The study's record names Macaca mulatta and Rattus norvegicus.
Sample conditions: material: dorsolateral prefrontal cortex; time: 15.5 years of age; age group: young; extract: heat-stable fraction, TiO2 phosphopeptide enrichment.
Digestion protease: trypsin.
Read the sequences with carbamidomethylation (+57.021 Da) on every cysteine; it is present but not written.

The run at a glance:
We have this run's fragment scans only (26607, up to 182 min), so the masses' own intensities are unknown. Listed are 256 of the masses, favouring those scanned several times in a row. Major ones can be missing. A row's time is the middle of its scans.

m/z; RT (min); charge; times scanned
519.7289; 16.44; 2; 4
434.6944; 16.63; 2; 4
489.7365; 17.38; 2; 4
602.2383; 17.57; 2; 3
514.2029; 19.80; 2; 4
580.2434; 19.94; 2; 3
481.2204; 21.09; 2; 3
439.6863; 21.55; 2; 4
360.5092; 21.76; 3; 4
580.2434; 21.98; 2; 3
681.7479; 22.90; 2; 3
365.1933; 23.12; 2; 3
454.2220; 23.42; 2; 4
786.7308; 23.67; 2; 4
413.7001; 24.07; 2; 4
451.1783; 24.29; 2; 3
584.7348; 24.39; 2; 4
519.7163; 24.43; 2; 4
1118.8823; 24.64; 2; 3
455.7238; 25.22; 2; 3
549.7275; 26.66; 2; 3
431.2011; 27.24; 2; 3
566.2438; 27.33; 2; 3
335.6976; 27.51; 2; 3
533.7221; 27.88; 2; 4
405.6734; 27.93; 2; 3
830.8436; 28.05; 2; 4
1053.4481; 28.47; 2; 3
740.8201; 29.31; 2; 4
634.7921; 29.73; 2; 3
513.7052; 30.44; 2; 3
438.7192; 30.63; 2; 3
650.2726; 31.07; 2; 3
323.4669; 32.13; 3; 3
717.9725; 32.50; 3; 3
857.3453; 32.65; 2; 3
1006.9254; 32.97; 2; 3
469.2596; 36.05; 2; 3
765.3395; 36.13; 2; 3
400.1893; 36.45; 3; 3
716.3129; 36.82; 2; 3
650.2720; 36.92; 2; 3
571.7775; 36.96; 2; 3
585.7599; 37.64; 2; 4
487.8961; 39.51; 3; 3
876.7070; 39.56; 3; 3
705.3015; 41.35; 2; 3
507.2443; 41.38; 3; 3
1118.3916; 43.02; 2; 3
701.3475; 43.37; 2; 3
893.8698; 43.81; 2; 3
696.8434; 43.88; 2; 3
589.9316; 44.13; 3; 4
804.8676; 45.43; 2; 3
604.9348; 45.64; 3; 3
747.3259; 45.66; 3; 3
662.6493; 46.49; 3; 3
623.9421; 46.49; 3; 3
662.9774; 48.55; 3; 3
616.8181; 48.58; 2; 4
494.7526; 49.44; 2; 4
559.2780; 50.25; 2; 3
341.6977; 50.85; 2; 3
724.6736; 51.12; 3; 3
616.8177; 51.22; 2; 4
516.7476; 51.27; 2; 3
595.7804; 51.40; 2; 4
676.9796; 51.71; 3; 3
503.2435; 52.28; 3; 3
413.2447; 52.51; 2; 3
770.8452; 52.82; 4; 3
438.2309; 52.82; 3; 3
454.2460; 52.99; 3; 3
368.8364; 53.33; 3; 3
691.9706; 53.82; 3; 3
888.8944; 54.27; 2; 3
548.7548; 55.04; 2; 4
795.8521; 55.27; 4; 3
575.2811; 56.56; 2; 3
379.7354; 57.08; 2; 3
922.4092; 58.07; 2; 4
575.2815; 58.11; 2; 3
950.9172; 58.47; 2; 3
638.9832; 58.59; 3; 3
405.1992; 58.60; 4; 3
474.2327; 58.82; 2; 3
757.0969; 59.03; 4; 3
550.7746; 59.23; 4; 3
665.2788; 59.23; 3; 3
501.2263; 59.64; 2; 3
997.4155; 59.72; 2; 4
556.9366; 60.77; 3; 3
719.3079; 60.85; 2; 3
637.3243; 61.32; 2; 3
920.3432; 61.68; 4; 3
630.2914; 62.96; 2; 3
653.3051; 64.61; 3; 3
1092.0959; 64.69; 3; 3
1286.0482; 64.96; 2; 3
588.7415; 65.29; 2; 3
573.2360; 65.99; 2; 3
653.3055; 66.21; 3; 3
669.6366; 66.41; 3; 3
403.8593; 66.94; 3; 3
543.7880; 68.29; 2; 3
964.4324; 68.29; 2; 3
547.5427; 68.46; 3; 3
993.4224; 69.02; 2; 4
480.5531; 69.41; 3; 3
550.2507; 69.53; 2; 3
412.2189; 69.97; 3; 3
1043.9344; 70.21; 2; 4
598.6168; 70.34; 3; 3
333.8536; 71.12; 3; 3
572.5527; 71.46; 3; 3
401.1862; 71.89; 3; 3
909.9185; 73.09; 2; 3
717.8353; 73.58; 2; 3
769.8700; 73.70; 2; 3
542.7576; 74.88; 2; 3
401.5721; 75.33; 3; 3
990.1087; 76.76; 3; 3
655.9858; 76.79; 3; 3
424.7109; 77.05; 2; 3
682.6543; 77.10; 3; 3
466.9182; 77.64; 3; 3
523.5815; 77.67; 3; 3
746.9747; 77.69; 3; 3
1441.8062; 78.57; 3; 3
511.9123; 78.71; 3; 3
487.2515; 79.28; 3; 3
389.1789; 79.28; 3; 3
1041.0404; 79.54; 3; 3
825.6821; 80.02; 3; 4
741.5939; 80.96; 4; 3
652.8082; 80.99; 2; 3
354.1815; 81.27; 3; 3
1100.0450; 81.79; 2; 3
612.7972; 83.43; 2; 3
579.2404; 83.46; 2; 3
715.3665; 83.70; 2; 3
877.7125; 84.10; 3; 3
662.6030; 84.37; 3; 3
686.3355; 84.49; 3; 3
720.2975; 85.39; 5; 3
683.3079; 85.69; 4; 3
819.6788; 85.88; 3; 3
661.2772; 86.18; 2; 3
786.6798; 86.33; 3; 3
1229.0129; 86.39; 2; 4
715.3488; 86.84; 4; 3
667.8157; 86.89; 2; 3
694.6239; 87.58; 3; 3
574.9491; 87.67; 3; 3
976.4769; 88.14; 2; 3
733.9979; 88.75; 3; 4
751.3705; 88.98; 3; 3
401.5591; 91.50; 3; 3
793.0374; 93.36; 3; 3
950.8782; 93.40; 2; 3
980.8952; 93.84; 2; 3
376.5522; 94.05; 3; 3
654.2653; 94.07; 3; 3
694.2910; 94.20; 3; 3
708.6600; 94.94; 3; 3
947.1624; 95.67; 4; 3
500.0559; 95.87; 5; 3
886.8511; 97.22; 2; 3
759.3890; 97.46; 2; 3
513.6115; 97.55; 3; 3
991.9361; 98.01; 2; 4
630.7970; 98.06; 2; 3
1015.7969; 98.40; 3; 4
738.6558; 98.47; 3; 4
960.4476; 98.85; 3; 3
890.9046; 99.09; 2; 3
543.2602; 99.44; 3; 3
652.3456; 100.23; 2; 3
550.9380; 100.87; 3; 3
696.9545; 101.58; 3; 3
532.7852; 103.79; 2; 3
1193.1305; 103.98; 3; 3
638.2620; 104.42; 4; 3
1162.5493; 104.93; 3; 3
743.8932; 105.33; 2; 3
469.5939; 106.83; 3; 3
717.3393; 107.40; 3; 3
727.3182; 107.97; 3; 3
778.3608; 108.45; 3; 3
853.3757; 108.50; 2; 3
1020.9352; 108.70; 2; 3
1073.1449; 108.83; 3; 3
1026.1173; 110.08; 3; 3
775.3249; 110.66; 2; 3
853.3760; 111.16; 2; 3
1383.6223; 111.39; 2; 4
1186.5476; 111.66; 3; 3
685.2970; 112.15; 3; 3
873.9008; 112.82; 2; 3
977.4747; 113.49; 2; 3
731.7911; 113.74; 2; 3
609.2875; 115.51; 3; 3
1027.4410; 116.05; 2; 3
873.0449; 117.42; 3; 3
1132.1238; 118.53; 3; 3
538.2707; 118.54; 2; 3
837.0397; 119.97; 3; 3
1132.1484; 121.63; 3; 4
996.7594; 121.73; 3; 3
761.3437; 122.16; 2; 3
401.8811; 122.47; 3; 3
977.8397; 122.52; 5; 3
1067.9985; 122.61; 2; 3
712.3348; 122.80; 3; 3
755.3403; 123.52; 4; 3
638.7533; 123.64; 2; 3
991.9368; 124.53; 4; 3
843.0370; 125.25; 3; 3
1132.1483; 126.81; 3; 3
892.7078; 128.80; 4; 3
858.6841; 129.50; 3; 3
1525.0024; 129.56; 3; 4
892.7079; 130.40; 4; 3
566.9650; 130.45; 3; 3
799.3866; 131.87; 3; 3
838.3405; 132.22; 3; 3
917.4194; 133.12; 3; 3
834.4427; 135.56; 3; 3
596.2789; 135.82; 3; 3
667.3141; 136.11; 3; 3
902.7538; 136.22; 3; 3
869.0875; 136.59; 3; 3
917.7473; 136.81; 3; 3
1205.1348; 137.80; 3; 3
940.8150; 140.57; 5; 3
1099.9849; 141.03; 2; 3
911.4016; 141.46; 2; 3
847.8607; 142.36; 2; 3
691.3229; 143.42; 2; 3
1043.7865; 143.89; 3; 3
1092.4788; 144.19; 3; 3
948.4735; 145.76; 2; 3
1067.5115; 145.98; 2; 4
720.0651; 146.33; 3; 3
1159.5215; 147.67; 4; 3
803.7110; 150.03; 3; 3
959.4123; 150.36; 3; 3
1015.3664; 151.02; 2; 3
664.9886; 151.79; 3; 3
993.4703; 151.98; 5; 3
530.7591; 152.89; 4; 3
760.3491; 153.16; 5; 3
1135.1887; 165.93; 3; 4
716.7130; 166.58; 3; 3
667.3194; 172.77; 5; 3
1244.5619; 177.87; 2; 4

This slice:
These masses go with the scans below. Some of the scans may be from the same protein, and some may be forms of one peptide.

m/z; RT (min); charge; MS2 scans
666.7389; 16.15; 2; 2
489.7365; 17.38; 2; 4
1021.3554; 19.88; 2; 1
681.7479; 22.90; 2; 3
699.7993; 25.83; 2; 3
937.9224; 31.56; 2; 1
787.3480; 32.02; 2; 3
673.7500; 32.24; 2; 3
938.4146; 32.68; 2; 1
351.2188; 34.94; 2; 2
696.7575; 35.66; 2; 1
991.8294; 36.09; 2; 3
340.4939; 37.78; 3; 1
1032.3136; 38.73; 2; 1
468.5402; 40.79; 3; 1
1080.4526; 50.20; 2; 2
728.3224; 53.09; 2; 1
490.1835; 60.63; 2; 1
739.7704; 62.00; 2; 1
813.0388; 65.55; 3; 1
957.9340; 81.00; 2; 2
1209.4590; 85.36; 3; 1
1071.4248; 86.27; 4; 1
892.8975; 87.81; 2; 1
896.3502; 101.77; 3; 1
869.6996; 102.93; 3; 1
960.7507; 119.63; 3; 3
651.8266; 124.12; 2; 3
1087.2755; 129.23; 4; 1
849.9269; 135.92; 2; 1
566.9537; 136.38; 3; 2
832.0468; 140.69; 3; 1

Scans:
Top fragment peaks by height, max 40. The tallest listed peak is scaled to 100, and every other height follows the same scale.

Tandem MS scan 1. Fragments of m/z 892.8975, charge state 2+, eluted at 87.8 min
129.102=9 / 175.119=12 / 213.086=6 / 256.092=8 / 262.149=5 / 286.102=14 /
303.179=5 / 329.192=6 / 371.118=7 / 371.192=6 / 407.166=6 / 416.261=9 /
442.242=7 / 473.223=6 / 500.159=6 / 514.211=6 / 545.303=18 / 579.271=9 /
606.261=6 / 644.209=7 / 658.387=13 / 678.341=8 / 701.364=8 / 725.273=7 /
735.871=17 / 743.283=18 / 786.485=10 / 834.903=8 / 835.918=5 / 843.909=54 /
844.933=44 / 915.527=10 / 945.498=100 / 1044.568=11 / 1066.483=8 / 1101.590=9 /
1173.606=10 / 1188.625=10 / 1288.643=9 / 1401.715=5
Peak assignments: y1 = 175.119, b3-98 = 286.102, y2 = 303.179, ELQ internal = 371.192, y3 = 416.261, b5-98 = 514.211, y4 = 545.303, y5 = 658.387, y11^2 = 701.364, y12-98^2 = 735.871, y6 = 786.485, p-98^2 = 843.909, y7 = 915.527, y8 = 1044.568, y9 = 1173.606, y10 = 1288.643, y11 = 1401.715
First choice: SES(+79.97)LDEEEKLELQR, fairly confident; or S(+79.97)ESLDEEEKLELQR, doubtful

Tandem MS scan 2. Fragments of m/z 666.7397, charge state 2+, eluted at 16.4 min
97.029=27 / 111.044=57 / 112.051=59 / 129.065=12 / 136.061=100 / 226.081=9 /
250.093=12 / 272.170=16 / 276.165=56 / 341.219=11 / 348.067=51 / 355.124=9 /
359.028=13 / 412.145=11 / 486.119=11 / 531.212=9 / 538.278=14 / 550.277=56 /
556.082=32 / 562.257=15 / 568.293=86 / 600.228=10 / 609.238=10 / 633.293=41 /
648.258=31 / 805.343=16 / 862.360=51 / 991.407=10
Peak assignments: y2 = 276.165, y11-17^2 = 531.212, y5 = 562.257, y6 = 633.293, y8 = 805.343, y9 = 862.360, y10 = 991.407
First choice: S(+79.97)SSEGGDAGNDTR, tentative; or SS(+79.97)SEGGDAGNDTR, doubtful; or SSS(+79.97)EGGDAGNDTR, doubtful

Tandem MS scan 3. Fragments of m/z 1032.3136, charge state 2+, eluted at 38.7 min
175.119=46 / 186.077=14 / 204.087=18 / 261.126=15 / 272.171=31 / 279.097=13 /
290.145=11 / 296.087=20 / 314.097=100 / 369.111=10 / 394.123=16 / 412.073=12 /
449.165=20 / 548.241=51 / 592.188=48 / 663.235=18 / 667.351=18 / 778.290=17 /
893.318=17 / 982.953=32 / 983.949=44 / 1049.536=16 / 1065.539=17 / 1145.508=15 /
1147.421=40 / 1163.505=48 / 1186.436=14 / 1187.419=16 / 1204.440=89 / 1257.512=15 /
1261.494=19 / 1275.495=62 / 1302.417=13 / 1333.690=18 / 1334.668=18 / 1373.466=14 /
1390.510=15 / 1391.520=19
Peak assignments: y1 = 175.119, DY internal = 279.097, y2 = 290.145, b3-98 = 314.097, DYD internal = 394.123, b3 = 412.073, y5 = 548.241, b5-98 = 592.188, y7 = 778.290, y8 = 893.318, y11-98 = 1147.421, y12-98 = 1204.440, y12 = 1302.417, y13 = 1373.466, y14-98 = 1390.510, y14-98+i = 1391.520
First choice: S(+79.97)EDYDAGGS(+79.97)QDDDGSNDR at M+1, confident

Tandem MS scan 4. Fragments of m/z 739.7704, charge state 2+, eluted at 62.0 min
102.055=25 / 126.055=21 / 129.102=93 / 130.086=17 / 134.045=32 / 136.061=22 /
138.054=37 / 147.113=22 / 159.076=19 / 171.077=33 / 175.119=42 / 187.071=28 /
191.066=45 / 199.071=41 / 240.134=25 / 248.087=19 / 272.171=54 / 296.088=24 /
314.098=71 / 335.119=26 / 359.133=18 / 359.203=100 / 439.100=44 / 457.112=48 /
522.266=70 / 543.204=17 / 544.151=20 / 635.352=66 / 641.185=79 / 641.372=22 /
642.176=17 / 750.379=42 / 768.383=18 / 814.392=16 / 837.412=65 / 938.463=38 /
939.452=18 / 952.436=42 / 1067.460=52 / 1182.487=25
Peak assignments: immonium E = 102.055, y1 = 175.119, b2-98 = 199.071, y2 = 272.171, b3-98 = 314.098, y3 = 359.203, y4 = 522.266, b5-98 = 544.151, y5 = 635.352, y6 = 750.379, y7 = 837.412, y8 = 952.436, y9 = 1067.460, y10 = 1182.487
First choice: S(+79.97)EDDDSDLYSPR, confident

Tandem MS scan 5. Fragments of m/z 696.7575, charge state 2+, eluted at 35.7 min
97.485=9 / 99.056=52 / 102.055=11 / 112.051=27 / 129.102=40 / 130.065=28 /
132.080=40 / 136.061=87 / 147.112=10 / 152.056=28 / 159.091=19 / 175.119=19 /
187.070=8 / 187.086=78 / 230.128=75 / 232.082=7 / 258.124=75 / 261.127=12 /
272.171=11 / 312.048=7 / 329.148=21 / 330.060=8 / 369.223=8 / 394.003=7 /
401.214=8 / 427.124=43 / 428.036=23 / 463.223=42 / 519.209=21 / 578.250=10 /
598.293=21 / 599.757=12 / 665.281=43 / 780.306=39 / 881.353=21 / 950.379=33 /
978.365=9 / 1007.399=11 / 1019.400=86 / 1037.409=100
Peak assignments: immonium W = 159.091, y1 = 175.119, a2 = 230.128, b2 = 258.124, y4 = 463.223, y10-98^2 = 519.209, y5 = 578.250, y6 = 665.281, y7 = 780.306, y8 = 881.353, y9-98 = 950.379, y10-98 = 1037.409
First choice: AWSS(+79.97)TDSDSSNR, fairly confident; or AWS(+79.97)STDSDSSNR, doubtful

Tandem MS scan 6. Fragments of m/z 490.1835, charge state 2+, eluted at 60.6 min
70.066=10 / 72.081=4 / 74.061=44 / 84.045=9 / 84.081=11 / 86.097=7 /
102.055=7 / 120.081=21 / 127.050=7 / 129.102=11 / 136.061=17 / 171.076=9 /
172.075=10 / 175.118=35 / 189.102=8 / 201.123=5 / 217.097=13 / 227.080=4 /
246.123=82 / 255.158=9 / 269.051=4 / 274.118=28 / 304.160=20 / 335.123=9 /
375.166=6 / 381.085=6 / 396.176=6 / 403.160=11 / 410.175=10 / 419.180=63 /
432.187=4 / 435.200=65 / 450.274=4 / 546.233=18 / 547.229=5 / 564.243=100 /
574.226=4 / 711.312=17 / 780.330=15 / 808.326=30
Peak assignments: a1 = 74.061, immonium E-18 = 84.045, immonium E = 102.055, immonium F = 120.081, b2-98 = 171.076, y1 = 175.118, b2 = 269.051, y2 = 304.160, y3 = 435.200, y4-18 = 546.233, y4 = 564.243, y5 = 711.312, y6-98 = 780.330
First choice: TS(+79.97)FEMER, confident

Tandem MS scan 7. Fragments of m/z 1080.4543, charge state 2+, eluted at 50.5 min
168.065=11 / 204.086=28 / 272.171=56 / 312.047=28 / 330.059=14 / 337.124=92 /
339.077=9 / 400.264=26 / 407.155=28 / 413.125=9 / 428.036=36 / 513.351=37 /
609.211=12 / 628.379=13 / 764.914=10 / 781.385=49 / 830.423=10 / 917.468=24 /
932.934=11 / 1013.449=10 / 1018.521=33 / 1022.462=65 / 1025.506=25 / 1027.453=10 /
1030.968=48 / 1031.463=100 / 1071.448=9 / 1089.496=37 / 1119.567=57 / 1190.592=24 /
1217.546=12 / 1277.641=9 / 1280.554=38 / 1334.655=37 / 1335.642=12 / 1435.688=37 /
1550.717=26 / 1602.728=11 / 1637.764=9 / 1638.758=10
Peak assignments: y2 = 272.171, y3 = 400.264, y4 = 513.351, y5 = 628.379, y7 = 830.423, y8 = 917.468, y9 = 1018.521, p-98^2 = 1031.463, p-18^2 = 1071.448, y10 = 1119.567, y11 = 1190.592, y12 = 1277.641, y13 = 1334.655, y14 = 1435.688, y15 = 1550.717, y16 = 1637.764, y16+i = 1638.758
First choice: ES(+79.97)PESDTGSATTSSDDIKPR, fairly confident

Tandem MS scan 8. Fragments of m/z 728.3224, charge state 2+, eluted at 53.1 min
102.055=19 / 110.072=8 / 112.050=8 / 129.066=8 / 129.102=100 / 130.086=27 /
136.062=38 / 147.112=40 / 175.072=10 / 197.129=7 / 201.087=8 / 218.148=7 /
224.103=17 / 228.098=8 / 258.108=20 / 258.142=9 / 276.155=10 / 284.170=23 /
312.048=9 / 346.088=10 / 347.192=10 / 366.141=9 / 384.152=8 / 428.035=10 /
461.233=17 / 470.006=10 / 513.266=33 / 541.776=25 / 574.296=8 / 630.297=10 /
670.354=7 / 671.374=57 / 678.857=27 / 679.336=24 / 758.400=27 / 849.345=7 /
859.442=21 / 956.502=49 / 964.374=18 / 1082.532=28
Peak assignments: immonium E = 102.055, y1-18 = 129.102, y1-17 = 130.086, y1 = 147.112, b2 = 175.072, AE internal = 201.087, b3-18 = 258.108, y2-18 = 258.142, y2 = 276.155, y3 = 347.192, y4 = 461.233, y10-98^2 = 513.266, y11-98^2 = 541.776, y6 = 671.374, p-98^2 = 679.336, y7 = 758.400, y8 = 859.442, y9 = 956.502
First choice: SSTGS(+79.97)PTSPLNAEK, confident

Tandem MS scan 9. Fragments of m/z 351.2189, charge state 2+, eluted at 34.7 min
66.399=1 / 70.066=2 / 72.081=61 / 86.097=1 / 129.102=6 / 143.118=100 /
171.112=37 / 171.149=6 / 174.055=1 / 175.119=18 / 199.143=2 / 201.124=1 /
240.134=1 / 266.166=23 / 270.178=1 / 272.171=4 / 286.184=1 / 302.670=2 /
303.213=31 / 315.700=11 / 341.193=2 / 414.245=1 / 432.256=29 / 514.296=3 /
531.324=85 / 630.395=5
Peak assignments: none made
First choice: no confident match

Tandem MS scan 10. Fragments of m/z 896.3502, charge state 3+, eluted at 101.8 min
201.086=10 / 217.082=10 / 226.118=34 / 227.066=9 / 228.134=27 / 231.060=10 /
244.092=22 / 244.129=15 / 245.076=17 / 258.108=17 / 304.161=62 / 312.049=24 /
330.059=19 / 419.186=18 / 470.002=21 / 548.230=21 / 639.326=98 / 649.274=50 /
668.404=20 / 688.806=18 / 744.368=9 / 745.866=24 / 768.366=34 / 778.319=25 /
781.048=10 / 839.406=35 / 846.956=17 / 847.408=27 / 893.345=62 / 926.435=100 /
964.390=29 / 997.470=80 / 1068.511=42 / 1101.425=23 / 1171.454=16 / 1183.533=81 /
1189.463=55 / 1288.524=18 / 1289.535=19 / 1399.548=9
Peak assignments: b3-18 = 226.118, b3 = 244.129, y2 = 304.161, y3 = 419.186, y4 = 548.230, y5 = 649.274, y6 = 778.319, b8 = 847.408, y7 = 893.345, y8 = 964.390
First choice: GSVQFAQEIDQVS(+79.97)S(+79.97)SADETEDER, tentative; or GSVQFAQEIDQVS(+79.97)SS(+79.97)ADETEDER, doubtful; or GSVQFAQEIDQVSS(+79.97)S(+79.97)ADETEDER, doubtful

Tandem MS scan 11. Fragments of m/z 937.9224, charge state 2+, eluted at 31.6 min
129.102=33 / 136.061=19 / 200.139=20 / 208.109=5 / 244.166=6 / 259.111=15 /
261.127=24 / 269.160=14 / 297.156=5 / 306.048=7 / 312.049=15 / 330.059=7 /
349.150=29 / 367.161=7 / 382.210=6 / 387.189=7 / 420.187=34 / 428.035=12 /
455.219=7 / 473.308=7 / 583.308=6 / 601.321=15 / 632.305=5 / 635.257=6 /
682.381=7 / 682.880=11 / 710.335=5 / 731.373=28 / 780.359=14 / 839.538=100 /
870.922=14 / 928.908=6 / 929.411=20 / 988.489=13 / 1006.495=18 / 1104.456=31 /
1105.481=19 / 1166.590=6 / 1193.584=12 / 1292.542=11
Peak assignments: y1-18 = 129.102, b2-18 = 208.109, y2 = 244.166, a3 = 269.160, b3 = 297.156, b4-17 = 367.161, TPST internal = 387.189, b5 = 455.219, y5 = 635.257, p-18^2 = 928.908, p-17^2 = 929.411, y10-98 = 1006.495, y10 = 1104.456, y12 = 1292.542
First choice: QPASAQSTPSTSPHSS(+79.97)PK, tentative; or QPASAQSTPSTSPHS(+79.97)SPK, doubtful; or QPASAQSTPSTS(+79.97)PHSSPK, doubtful

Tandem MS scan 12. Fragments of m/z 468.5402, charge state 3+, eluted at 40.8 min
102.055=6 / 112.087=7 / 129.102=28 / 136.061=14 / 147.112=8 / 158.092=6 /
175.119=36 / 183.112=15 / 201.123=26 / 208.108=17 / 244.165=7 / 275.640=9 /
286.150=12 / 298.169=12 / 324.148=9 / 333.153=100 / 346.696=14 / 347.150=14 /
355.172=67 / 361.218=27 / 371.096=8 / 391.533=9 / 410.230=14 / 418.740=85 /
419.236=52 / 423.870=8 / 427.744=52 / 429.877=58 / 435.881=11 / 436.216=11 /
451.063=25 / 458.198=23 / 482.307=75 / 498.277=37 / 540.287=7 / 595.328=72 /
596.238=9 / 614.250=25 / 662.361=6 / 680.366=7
Peak assignments: immonium E = 102.055, immonium R-17 = 112.087, y1-17 = 158.092, y1 = 175.119, y5^2 = 298.169, y6^2 = 346.696, y3 = 361.218, p-98^3 = 435.881, p-98^3+i = 436.216, b4 = 458.198, y4 = 498.277, y5 = 595.328, b6-98 = 614.250
First choice: DRGESS(+79.97)PPHSVR, tentative; or DRGES(+79.97)SPPHSVR, tentative

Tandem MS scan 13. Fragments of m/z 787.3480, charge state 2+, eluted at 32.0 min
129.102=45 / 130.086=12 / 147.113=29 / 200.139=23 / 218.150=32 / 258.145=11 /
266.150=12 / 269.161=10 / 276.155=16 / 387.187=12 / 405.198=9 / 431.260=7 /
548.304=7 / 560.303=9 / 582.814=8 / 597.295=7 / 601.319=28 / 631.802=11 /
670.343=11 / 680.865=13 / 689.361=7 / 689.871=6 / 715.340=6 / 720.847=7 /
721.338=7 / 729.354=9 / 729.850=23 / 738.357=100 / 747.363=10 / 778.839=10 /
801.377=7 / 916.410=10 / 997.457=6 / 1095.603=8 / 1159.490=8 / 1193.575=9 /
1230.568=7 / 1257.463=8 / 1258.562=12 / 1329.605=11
Peak assignments: y1-18 = 129.102, y1-17 = 130.086, y1 = 147.113, y2-18 = 200.139, y2 = 218.150, y4 = 431.260, y5 = 560.303, p-98^2 = 738.357, p-17^2 = 778.839, b8-98 = 801.377, b9-98 = 916.410, b11-98 = 1159.490, b11 = 1257.463, b12-98 = 1258.562, b13-98 = 1329.605
First choice: S(+79.97)SVSSRQSDENVAK, doubtful; or SSVS(+79.97)SRQSDENVAK, doubtful; or SSVSSRQS(+79.97)DENVAK, doubtful; or SS(+79.97)VSSRQSDENVAK, doubtful

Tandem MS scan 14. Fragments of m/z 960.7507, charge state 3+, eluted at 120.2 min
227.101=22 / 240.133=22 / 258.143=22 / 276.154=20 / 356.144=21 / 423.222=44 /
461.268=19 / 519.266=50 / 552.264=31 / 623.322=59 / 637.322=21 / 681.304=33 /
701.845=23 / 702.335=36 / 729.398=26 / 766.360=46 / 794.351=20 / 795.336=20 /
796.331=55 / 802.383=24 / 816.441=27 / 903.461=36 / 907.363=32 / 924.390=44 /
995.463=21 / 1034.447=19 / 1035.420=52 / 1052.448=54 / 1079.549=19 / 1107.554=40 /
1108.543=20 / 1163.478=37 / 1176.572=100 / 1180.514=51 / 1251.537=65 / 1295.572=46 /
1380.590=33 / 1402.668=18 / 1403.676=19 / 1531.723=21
Peak assignments: PE internal = 227.101, y2-18 = 258.143, y2 = 276.154, PEE internal = 356.144, y3 = 423.222, b5 = 519.266, y4 = 552.264, b13-98^2 = 637.322, y5 = 681.304, b14-98^2 = 701.845, b7 = 729.398, b15-98^2 = 766.360, y13-17^2 = 795.336, y6 = 796.331, b8 = 816.441, b9 = 903.461, y7-17 = 907.363, y7 = 924.390, y8-18 = 1034.447, y8-17 = 1035.420, y8 = 1052.448, b11 = 1107.554, y9-17 = 1163.478, b12-98 = 1176.572, y9 = 1180.514, y10 = 1251.537, y11 = 1380.590, b14-98 = 1402.668, b14-98+i = 1403.676, b15-98 = 1531.723
First choice: GFGTRPLSSGFS(+79.97)PEEAQQQDEEFEK, confident

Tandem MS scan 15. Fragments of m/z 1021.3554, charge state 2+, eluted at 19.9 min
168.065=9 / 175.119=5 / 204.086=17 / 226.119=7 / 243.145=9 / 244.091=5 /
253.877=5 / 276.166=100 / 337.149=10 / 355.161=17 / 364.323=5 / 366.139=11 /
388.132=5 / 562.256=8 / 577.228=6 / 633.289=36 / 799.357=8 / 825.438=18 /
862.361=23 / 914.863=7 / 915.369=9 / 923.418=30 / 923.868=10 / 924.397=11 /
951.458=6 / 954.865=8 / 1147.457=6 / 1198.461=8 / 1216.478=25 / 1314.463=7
Peak assignments: y1 = 175.119, NK internal = 243.145, EN internal = 244.091, y2 = 276.166, b3 = 388.132, y5 = 562.256, y6 = 633.289, y9 = 862.361, y12-98 = 1147.457, y13-98 = 1314.463
First choice: EEENKS(+79.97)SS(+79.97)EGGDAGNDTR, tentative; or EEENKS(+79.97)S(+79.97)SEGGDAGNDTR, tentative; or EEENKSS(+79.97)S(+79.97)EGGDAGNDTR, doubtful

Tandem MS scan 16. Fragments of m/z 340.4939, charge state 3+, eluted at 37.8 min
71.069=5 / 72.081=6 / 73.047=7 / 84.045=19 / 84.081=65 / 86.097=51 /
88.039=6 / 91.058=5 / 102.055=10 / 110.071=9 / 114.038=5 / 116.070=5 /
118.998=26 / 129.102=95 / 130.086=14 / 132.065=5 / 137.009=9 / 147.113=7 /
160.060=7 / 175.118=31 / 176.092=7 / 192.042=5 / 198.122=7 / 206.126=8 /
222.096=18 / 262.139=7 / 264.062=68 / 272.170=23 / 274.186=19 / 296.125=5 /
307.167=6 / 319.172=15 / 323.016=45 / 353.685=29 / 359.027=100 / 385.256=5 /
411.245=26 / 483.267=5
Peak assignments: immonium V = 72.081, immonium E-18 = 84.045, immonium K-17 = 84.081, immonium E = 102.055, immonium H = 110.071, y1 = 175.118, b2-18 = 198.122, y3^2 = 206.126, y2 = 274.186, y5^2 = 319.172, y6-98^2 = 353.685, y3 = 411.245
First choice: SKS(+79.97)PEHVR, fairly confident; or S(+79.97)KSPEHVR, doubtful

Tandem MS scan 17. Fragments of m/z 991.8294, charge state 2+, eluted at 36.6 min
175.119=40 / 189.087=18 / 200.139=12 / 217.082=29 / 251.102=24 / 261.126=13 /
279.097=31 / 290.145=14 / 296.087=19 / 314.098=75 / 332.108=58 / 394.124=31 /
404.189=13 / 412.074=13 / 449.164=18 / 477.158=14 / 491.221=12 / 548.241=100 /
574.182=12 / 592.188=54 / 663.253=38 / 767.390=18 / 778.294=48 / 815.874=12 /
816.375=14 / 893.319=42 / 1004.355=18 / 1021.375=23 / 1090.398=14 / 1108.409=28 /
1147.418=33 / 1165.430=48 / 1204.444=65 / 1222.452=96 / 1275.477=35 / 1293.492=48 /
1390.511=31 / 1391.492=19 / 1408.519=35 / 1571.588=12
Peak assignments: y1 = 175.119, DY-28 internal = 251.102, DY internal = 279.097, y2 = 290.145, b3-98 = 314.098, DYD internal = 394.124, y3 = 404.189, b3 = 412.074, b4-98 = 477.158, y4 = 491.221, y5 = 548.241, b5-98 = 592.188, y7 = 778.294, y8 = 893.319, y9-17 = 1004.355, y9 = 1021.375, y10-18 = 1090.398, y10 = 1108.409, y11-18 = 1147.418, y11 = 1165.430, y12-18 = 1204.444, y12 = 1222.452, y13-18 = 1275.477, y13 = 1293.492, y14-18 = 1390.511, y14-17 = 1391.492, y14 = 1408.519, y15 = 1571.588
First choice: S(+79.97)EDYDAGGSQDDDGSNDR, confident

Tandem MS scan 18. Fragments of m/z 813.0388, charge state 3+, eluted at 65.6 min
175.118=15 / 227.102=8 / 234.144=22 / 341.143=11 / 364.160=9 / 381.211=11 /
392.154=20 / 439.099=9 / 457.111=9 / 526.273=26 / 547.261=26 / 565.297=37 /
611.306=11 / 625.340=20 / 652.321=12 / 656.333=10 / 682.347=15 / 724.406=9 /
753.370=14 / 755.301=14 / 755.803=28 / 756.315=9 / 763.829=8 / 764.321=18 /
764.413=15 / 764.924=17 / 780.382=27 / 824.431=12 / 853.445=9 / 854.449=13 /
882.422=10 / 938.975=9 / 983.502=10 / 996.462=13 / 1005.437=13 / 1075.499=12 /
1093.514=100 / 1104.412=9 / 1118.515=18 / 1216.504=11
Peak assignments: y2 = 234.144, PNE internal = 341.143, y3 = 381.211, b4-98 = 392.154, y10^2 = 547.261, y5 = 565.297, y11^2 = 611.306, y6 = 652.321, y19^3 = 682.347, y7 = 753.370, p-98^3 = 780.382, y15^2 = 853.445, y8 = 882.422, y17^2 = 938.975, y9 = 996.462, b10-98 = 1005.437, y10-18 = 1075.499, y10 = 1093.514, b11-98 = 1118.515, b11 = 1216.504
First choice: (-17.03)-QNS(+79.97)PAGNKENIKPNETSPSFSK, confident

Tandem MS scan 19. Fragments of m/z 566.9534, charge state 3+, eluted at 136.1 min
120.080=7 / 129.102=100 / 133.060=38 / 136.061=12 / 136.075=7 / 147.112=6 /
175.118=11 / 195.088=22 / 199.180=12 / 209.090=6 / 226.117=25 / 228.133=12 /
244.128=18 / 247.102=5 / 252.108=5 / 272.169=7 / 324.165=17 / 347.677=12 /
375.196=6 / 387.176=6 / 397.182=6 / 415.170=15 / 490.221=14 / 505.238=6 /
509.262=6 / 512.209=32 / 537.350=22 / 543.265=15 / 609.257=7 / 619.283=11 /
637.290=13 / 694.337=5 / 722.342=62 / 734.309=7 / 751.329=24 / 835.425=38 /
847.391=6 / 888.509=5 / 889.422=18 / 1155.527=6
Peak assignments: immonium F = 120.080, y1 = 133.060, GH internal = 195.088, LN internal = 228.133, DK internal = 244.128, y2 = 247.102, y3 = 375.196, b4 = 397.182, y4 = 490.221, NFDK internal = 505.238, b5 = 512.209, b6 = 609.257, y5-18 = 619.283, y5 = 637.290, b7 = 722.342, y6-17 = 734.309, y6 = 751.329, b8 = 835.425, y7-17 = 847.391
First choice: TTGHDPIILNFDKNN, confident

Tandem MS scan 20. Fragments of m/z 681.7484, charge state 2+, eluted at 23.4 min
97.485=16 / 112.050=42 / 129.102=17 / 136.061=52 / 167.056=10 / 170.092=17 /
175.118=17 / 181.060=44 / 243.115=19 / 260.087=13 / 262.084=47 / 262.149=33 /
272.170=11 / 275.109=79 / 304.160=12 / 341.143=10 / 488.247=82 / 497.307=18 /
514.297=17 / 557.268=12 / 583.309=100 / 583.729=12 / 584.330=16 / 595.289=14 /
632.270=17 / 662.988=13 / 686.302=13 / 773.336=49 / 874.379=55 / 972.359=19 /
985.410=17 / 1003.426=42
Peak assignments: y1 = 175.118, b2 = 262.084, y2 = 262.149, y4 = 488.247, y5-98 = 557.268, y6-98 = 686.302, y7-98 = 773.336, y8-98 = 874.379, y8 = 972.359, y9-98 = 1003.426
First choice: NM(+15.99)ETSES(+79.97)PESR, confident

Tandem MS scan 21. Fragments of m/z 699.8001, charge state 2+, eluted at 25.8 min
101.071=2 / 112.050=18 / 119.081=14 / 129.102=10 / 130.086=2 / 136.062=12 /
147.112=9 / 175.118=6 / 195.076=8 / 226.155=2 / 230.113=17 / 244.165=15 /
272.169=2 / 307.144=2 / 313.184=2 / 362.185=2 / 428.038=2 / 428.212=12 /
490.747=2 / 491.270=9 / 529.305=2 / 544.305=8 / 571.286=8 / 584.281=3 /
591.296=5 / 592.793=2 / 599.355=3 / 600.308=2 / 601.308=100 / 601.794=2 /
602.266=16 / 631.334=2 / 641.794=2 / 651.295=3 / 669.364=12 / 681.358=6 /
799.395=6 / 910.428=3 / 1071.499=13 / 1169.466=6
Peak assignments: immonium Q = 101.071, y1-18 = 129.102, y1-17 = 130.086, y1 = 147.112, b2 = 230.113, y5 = 544.305, y8-98 = 799.395, y11-98 = 1071.499, y11 = 1169.466
First choice: TQGSQGES(+79.97)PNSVK, tentative; or TQGS(+79.97)QGESPNSVK, doubtful

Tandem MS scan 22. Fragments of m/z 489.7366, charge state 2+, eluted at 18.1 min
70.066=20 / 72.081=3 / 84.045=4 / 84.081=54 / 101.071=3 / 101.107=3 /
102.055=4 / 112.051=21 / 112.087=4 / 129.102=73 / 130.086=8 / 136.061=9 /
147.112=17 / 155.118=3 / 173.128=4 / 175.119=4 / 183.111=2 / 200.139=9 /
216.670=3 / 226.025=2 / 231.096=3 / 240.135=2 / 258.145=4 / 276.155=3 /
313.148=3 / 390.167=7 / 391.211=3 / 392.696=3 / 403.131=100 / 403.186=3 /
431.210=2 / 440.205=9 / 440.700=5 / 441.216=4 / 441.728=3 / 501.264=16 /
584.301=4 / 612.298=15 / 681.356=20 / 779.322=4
Peak assignments: immonium P = 70.066, immonium E-18 = 84.045, immonium K-17 = 84.081, immonium Q = 101.071, a1 = 101.107, immonium E = 102.055, y1-18 = 129.102, y1-17 = 130.086, y1 = 147.112, b2-17 = 183.111, b2 = 200.139, b4-17^2 = 231.096, y2-18 = 258.145, y2 = 276.155, y6^2 = 390.167, y4 = 501.264, y5-98 = 584.301, y6-98 = 681.356, y6 = 779.322
First choice: KAPT(+79.97)PQEK, confident

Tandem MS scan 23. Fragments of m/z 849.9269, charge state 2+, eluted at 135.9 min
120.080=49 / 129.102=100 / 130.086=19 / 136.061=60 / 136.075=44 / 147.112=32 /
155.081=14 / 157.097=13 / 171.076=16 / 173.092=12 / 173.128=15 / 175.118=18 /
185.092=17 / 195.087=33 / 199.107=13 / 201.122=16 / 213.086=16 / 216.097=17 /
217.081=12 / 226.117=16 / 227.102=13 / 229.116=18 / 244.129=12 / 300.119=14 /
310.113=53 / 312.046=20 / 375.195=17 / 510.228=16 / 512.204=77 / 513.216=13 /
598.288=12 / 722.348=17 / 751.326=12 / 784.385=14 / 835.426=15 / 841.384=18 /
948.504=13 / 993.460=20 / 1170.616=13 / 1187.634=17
The same neutral mass as scan 19, in a different charge state and at about the same time. The peaks in common include scan 19's b5, b7, b8, y3 and y6.
Peak assignments: immonium F = 120.080, b2-18 = 185.092, GHD internal = 310.113, y3 = 375.195, b5 = 512.204, b7 = 722.348, y6 = 751.326, b8 = 835.426, b9 = 948.504, y10-17 = 1170.616, y10 = 1187.634
First choice: TTGHDPIILNFDKNN, fairly confident

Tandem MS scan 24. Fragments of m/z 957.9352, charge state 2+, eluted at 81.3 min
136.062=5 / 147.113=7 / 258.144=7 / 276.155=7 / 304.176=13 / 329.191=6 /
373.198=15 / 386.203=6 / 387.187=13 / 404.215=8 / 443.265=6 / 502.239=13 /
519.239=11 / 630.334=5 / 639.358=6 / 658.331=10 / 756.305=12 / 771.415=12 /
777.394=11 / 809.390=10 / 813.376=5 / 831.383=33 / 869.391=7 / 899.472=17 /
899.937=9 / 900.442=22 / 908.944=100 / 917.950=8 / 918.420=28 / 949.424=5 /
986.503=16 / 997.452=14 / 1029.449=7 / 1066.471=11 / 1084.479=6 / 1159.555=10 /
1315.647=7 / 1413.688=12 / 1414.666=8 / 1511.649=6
Peak assignments: y1 = 147.113, y2-18 = 258.144, y2 = 276.155, b2 = 304.176, b3-98 = 373.198, y3-18 = 386.203, y3-17 = 387.187, y3 = 404.215, b4-98 = 502.239, y4 = 519.239, y12^2 = 658.331, b6 = 756.305, b7-98 = 771.415, y7-18 = 813.376, y7 = 831.383, b7 = 869.391, b8-98 = 899.472, p-98^2 = 908.944, y8 = 918.420, p-17^2 = 949.424, b9-98 = 986.503, b8 = 997.452, y9-17 = 1029.449, b9-18 = 1066.471, b9 = 1084.479, y10 = 1159.555, y12 = 1315.647, b13-98 = 1413.688, b13 = 1511.649
First choice: RFS(+79.97)EGVLQSPSQDQEK, confident

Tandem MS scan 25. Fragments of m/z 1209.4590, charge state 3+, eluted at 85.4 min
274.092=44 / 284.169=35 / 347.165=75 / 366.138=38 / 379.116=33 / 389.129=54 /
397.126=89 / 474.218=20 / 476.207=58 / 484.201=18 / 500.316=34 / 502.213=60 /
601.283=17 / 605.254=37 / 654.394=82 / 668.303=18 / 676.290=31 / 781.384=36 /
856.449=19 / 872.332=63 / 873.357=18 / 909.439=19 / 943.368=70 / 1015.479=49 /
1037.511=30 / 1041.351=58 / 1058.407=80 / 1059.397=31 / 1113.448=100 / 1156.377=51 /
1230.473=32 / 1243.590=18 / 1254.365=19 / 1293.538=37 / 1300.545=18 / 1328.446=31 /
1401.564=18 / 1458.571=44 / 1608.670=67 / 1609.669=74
Peak assignments: y3 = 347.165, y4 = 476.207, y5 = 605.254, b6 = 668.303, b7 = 781.384, b8 = 909.439, b9 = 1037.511, y9-98 = 1041.351, y10-98 = 1156.377, y10 = 1254.365, y12-98 = 1328.446
First choice: FTGYQAIQQQSSSETEGEGGNTADAS(+79.97)S(+79.97)EEEGDR at M+1, tentative; or FTGYQAIQQQSSSETEGEGGN(+0.98)TADAS(+79.97)S(+79.97)EEEGDR, doubtful; or FTGYQAIQQQ(+0.98)SSSETEGEGGNTADAS(+79.97)S(+79.97)EEEGDR, doubtful

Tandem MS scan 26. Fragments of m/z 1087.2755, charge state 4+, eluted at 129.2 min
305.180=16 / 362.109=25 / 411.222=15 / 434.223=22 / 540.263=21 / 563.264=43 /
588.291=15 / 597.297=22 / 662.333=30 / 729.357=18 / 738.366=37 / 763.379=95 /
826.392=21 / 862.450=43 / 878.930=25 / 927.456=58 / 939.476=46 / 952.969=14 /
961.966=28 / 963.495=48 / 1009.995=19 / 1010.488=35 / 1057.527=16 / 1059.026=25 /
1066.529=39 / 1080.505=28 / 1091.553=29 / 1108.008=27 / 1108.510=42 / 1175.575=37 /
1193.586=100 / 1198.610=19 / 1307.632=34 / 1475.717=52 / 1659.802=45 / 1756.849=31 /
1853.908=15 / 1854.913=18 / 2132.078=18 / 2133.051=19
Peak assignments: none made
First choice: no peptide assigned

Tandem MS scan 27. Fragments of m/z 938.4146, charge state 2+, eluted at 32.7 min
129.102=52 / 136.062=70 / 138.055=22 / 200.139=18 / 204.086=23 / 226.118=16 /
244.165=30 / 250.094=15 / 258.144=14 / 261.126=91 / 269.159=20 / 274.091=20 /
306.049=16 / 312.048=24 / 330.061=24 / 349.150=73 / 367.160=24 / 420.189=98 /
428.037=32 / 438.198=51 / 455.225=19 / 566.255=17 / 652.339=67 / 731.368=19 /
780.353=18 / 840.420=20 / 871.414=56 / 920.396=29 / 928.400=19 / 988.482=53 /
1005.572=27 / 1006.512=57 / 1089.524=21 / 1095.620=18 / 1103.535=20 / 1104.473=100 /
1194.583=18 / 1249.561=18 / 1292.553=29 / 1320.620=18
Peak assignments: y1-18 = 129.102, b2 = 226.118, y2 = 244.165, a3 = 269.159, b4-17 = 367.160, b5-17 = 438.198, b5 = 455.225, b6-17 = 566.255, y6 = 652.339, y8 = 840.420, y10 = 1104.473, y12-98 = 1194.583, y12 = 1292.553
First choice: QPASAQSTPS(+79.97)TSPHSSPK at M+1, tentative; or QPASAQSTPSTS(+79.97)PHSSPK at M+1, doubtful

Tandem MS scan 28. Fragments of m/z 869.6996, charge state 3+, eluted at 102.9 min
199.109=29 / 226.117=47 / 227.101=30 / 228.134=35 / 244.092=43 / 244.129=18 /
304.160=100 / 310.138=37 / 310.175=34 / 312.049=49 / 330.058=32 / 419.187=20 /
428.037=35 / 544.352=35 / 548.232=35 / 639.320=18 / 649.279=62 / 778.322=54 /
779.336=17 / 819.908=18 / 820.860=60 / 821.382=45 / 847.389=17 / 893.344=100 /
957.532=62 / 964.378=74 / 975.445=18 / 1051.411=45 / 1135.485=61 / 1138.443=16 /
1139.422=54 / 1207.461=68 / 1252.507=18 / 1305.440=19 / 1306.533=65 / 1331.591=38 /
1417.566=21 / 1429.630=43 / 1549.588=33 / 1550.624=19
Peak assignments: b3-18 = 226.117, VQ internal = 228.134, DQ internal = 244.092, b3 = 244.129, y2 = 304.160, y3 = 419.187, y4 = 548.232, y5 = 649.279, y6 = 778.322, b8 = 847.389, y7 = 893.344, y8 = 964.378, y9 = 1051.411, y10 = 1138.443, y11-98 = 1207.461, y11 = 1305.440, y12-98 = 1306.533
First choice: GSVQFAQEIDQVS(+79.97)SSADETEDER, fairly confident

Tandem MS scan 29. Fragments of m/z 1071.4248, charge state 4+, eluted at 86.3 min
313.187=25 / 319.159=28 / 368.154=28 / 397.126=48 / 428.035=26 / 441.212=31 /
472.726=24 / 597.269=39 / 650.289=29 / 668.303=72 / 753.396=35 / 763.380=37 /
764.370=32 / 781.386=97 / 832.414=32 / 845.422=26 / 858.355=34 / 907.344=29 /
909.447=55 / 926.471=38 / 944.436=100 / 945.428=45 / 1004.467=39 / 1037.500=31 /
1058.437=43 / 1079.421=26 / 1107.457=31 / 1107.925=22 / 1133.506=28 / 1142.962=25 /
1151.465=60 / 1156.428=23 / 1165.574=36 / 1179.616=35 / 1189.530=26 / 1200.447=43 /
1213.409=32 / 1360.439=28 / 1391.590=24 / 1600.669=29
Peak assignments: QAI internal = 313.187, y3 = 319.159, b5 = 597.269, b6-18 = 650.289, b6 = 668.303, a7 = 753.396, b7-18 = 763.380, b7-17 = 764.370, b7 = 781.386, y7 = 832.414, y16-98^2 = 907.344, b8 = 909.447, y9 = 1004.467, b9 = 1037.500, y10 = 1133.506, y21^2 = 1156.428, b10 = 1165.574, y23-98^2 = 1200.447, y12 = 1391.590
First choice: FTGYQAIQQQSSSETEGEGGNTADAS(+79.97)S(+79.97)EEEGDRVEEDGK, leaning; or FTGYQAIQQQSSSETEGEGGNT(+79.97)ADASS(+79.97)EEEGDRVEEDGK, doubtful; or FTGYQAIQQQSSSETEGEGGNT(+79.97)ADAS(+79.97)SEEEGDRVEEDGK, doubtful

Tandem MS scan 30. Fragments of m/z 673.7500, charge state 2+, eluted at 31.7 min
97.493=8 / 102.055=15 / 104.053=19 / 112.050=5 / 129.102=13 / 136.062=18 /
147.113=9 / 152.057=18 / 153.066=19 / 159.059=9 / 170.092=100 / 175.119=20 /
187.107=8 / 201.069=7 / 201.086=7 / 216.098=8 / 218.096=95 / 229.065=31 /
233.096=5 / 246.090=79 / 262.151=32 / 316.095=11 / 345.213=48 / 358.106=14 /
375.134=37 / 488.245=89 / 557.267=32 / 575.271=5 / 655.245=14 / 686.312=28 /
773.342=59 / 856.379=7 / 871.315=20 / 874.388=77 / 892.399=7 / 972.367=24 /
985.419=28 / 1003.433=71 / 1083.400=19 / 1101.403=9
Compared with scan 20, this peptide measures about 16.00 Da lighter. Shared peaks include that scan's y1, y2, y4 and y8. Moved by the same mass: that scan's b2 to 246.090.
Peak assignments: immonium E = 102.055, immonium M = 104.053, y1 = 175.119, a2 = 218.096, b2-17 = 229.065, b2 = 246.090, y2 = 262.151, b3-17 = 358.106, b3 = 375.134, y4 = 488.245, y5-98 = 557.267, y5 = 655.245, y6-98 = 686.312, y7-98 = 773.342, y7 = 871.315, y8-98 = 874.388, y8 = 972.367, y9-98 = 1003.433, y9-18 = 1083.400, y9 = 1101.403
First choice: NMETSES(+79.97)PESR, confident

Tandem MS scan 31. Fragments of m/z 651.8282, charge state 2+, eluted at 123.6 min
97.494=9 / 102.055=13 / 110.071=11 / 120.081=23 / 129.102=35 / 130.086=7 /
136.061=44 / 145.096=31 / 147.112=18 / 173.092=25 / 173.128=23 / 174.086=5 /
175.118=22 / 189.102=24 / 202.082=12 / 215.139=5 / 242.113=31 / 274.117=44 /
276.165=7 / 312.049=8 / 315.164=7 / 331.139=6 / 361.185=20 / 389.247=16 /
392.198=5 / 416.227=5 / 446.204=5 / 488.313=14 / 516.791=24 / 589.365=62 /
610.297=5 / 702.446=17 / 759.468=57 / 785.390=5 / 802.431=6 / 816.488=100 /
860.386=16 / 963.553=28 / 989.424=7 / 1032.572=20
Peak assignments: immonium F = 120.081, a2 = 145.096, b2 = 173.092, y1 = 175.118, IT internal = 215.139, b3-98 = 242.113, y2 = 276.165, y3 = 389.247, b5-98 = 446.204, y4 = 488.313, y10-98^2 = 516.791, y5 = 589.365, y6 = 702.446, y7 = 759.468, y8 = 816.488, y9 = 963.553, y10-98 = 1032.572
First choice: TAS(+79.97)FGGITVLTR, confident

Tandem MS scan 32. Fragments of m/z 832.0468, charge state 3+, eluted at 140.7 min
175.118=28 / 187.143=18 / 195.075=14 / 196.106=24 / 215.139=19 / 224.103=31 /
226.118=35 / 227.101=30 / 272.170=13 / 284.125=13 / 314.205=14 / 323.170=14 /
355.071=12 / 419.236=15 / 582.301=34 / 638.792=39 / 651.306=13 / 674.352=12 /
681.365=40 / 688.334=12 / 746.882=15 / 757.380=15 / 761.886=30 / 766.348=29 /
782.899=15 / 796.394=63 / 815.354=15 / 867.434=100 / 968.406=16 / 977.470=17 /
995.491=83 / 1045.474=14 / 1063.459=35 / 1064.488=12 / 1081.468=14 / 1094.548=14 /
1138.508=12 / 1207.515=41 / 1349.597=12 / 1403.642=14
Peak assignments: y1 = 175.118, y2 = 272.170, y3 = 419.236, y4 = 582.301, b6 = 651.306, y5 = 681.365, y6 = 796.394, y7 = 867.434, y8-18 = 977.470, y8 = 995.491, y9 = 1094.548
First choice: LDDGHLNNSLGS(+79.97)PVQADVYFPR, leaning; or LDDGHLNNS(+79.97)LGSPVQADVYFPR, doubtful

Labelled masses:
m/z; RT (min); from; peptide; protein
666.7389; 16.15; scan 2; S(+79.97)SSEGGDAGNDTR (site uncertain); HDGFL3
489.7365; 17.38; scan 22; KAPT(+79.97)PQEK; Transcription initiation factor IIF subunit alpha (G7NMK8)
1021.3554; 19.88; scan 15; EEENKS(+79.97)SS(+79.97)EGGDAGNDTR (site uncertain); HDGFL3
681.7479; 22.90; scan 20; NM(+15.99)ETSES(+79.97)PESR; C1H1orf146
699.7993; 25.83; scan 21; TQGSQGES(+79.97)PNSVK (site uncertain); C1H1orf146
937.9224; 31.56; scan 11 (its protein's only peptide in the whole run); QPASAQSTPSTSPHSS(+79.97)PK (site uncertain); Putative monooxygenase p33MONOX (A0A1D5QAK4) (rests on one peptide)
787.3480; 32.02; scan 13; S(+79.97)SVSSRQSDENVAK (only a guess); C1H1orf146, if the peptide is right
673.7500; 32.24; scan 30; NMETSES(+79.97)PESR; C1H1orf146
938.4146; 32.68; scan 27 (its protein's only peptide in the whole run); QPASAQSTPS(+79.97)TSPHSSPK at M+1 (site uncertain); Putative monooxygenase p33MONOX (A0A1D5QAK4) (rests on one peptide)
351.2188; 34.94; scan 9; unassigned; -
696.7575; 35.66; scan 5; AWSS(+79.97)TDSDSSNR (site uncertain); ARPP21
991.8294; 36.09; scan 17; S(+79.97)EDYDAGGSQDDDGSNDR; C1H1orf146
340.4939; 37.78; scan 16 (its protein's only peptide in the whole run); SKS(+79.97)PEHVR (site uncertain); PCDH19 (rests on one peptide)
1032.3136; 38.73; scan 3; S(+79.97)EDYDAGGS(+79.97)QDDDGSNDR at M+1; C1H1orf146
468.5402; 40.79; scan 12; DRGESS(+79.97)PPHSVR (site uncertain); Paternally-expressed gene 3 protein (G7NNX9)
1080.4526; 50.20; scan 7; ES(+79.97)PESDTGSATTSSDDIKPR; C1H1orf146
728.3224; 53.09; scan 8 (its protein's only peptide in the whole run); SSTGS(+79.97)PTSPLNAEK; MYLK (rests on one peptide)
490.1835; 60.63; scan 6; TS(+79.97)FEMER; Paternally-expressed gene 3 protein (G7NNX9)
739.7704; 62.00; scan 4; S(+79.97)EDDDSDLYSPR; Sorbin and SH3 domain containing 1 (G7N2L9)
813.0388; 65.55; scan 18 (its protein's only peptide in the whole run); (-17.03)-QNS(+79.97)PAGNKENIKPNETSPSFSK; ATXN2 (rests on one peptide)
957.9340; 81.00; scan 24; RFS(+79.97)EGVLQSPSQDQEK; TNKS1BP1
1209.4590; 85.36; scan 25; FTGYQAIQQQSSSETEGEGGNTADAS(+79.97)S(+79.97)EEEGDR at M+1 (uncertain); HDGFL3
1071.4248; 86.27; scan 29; FTGYQAIQQQSSSETEGEGGNTADAS(+79.97)S(+79.97)EEEGDRVEEDGK (uncertain); HDGFL3, if the peptide is right
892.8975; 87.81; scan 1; SES(+79.97)LDEEEKLELQR (site uncertain); ARPP21
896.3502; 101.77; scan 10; GSVQFAQEIDQVS(+79.97)S(+79.97)SADETEDER (site uncertain); C1H1orf146
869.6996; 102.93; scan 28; GSVQFAQEIDQVS(+79.97)SSADETEDER; C1H1orf146
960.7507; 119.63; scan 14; GFGTRPLSSGFS(+79.97)PEEAQQQDEEFEK; TNKS1BP1
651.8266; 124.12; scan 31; TAS(+79.97)FGGITVLTR; ARPP21
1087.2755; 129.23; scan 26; unassigned; -
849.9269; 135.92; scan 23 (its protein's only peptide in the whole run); TTGHDPIILNFDKNN; PrdX deacylase domain-containing protein 1 (F6QKH0) (rests on one peptide)
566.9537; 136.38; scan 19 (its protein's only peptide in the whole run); TTGHDPIILNFDKNN; PrdX deacylase domain-containing protein 1 (F6QKH0) (rests on one peptide)
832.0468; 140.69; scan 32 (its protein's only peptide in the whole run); LDDGHLNNSLGS(+79.97)PVQADVYFPR (site uncertain); LGALSL (rests on one peptide)

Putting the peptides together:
- Scans 1, 5 and 31: 3 peptides of cAMP regulated phosphoprotein 21 (ARPP21, F7DCJ5). These scans cover residues 31-44, 361-372 and 381-392 of its 847 residues.
- Scans 2, 15 and 25: 3 peptides of HDGF like 3 (HDGFL3, F7EE47). These scans cover residues 96-128 and 173-190 of its 212 residues. Scan 29 may belong here too.
- Scans 3, 7, 10, 17, 20, 21, 28 and 30: 5 peptides of BTB/POZ domain-containing protein 8 (C1H1orf146, A0A5F8A6B3). These scans cover residues 1030-1042, 1385-1395, 1417-1454 and 1538-1560 of its 1964 residues. Scan 13 may belong here too.
- Scans 6 and 12: 2 peptides of Paternally-expressed gene 3 protein (EGK_11120, G7NNX9). These scans cover residues 145-156 and 201-207 of its 1476 residues.
- Scans 14 and 24: 2 peptides of Tankyrase 1 binding protein 1 (TNKS1BP1, F7E0V9). These scans cover residues 427-442 and 978-1002 of its 1731 residues.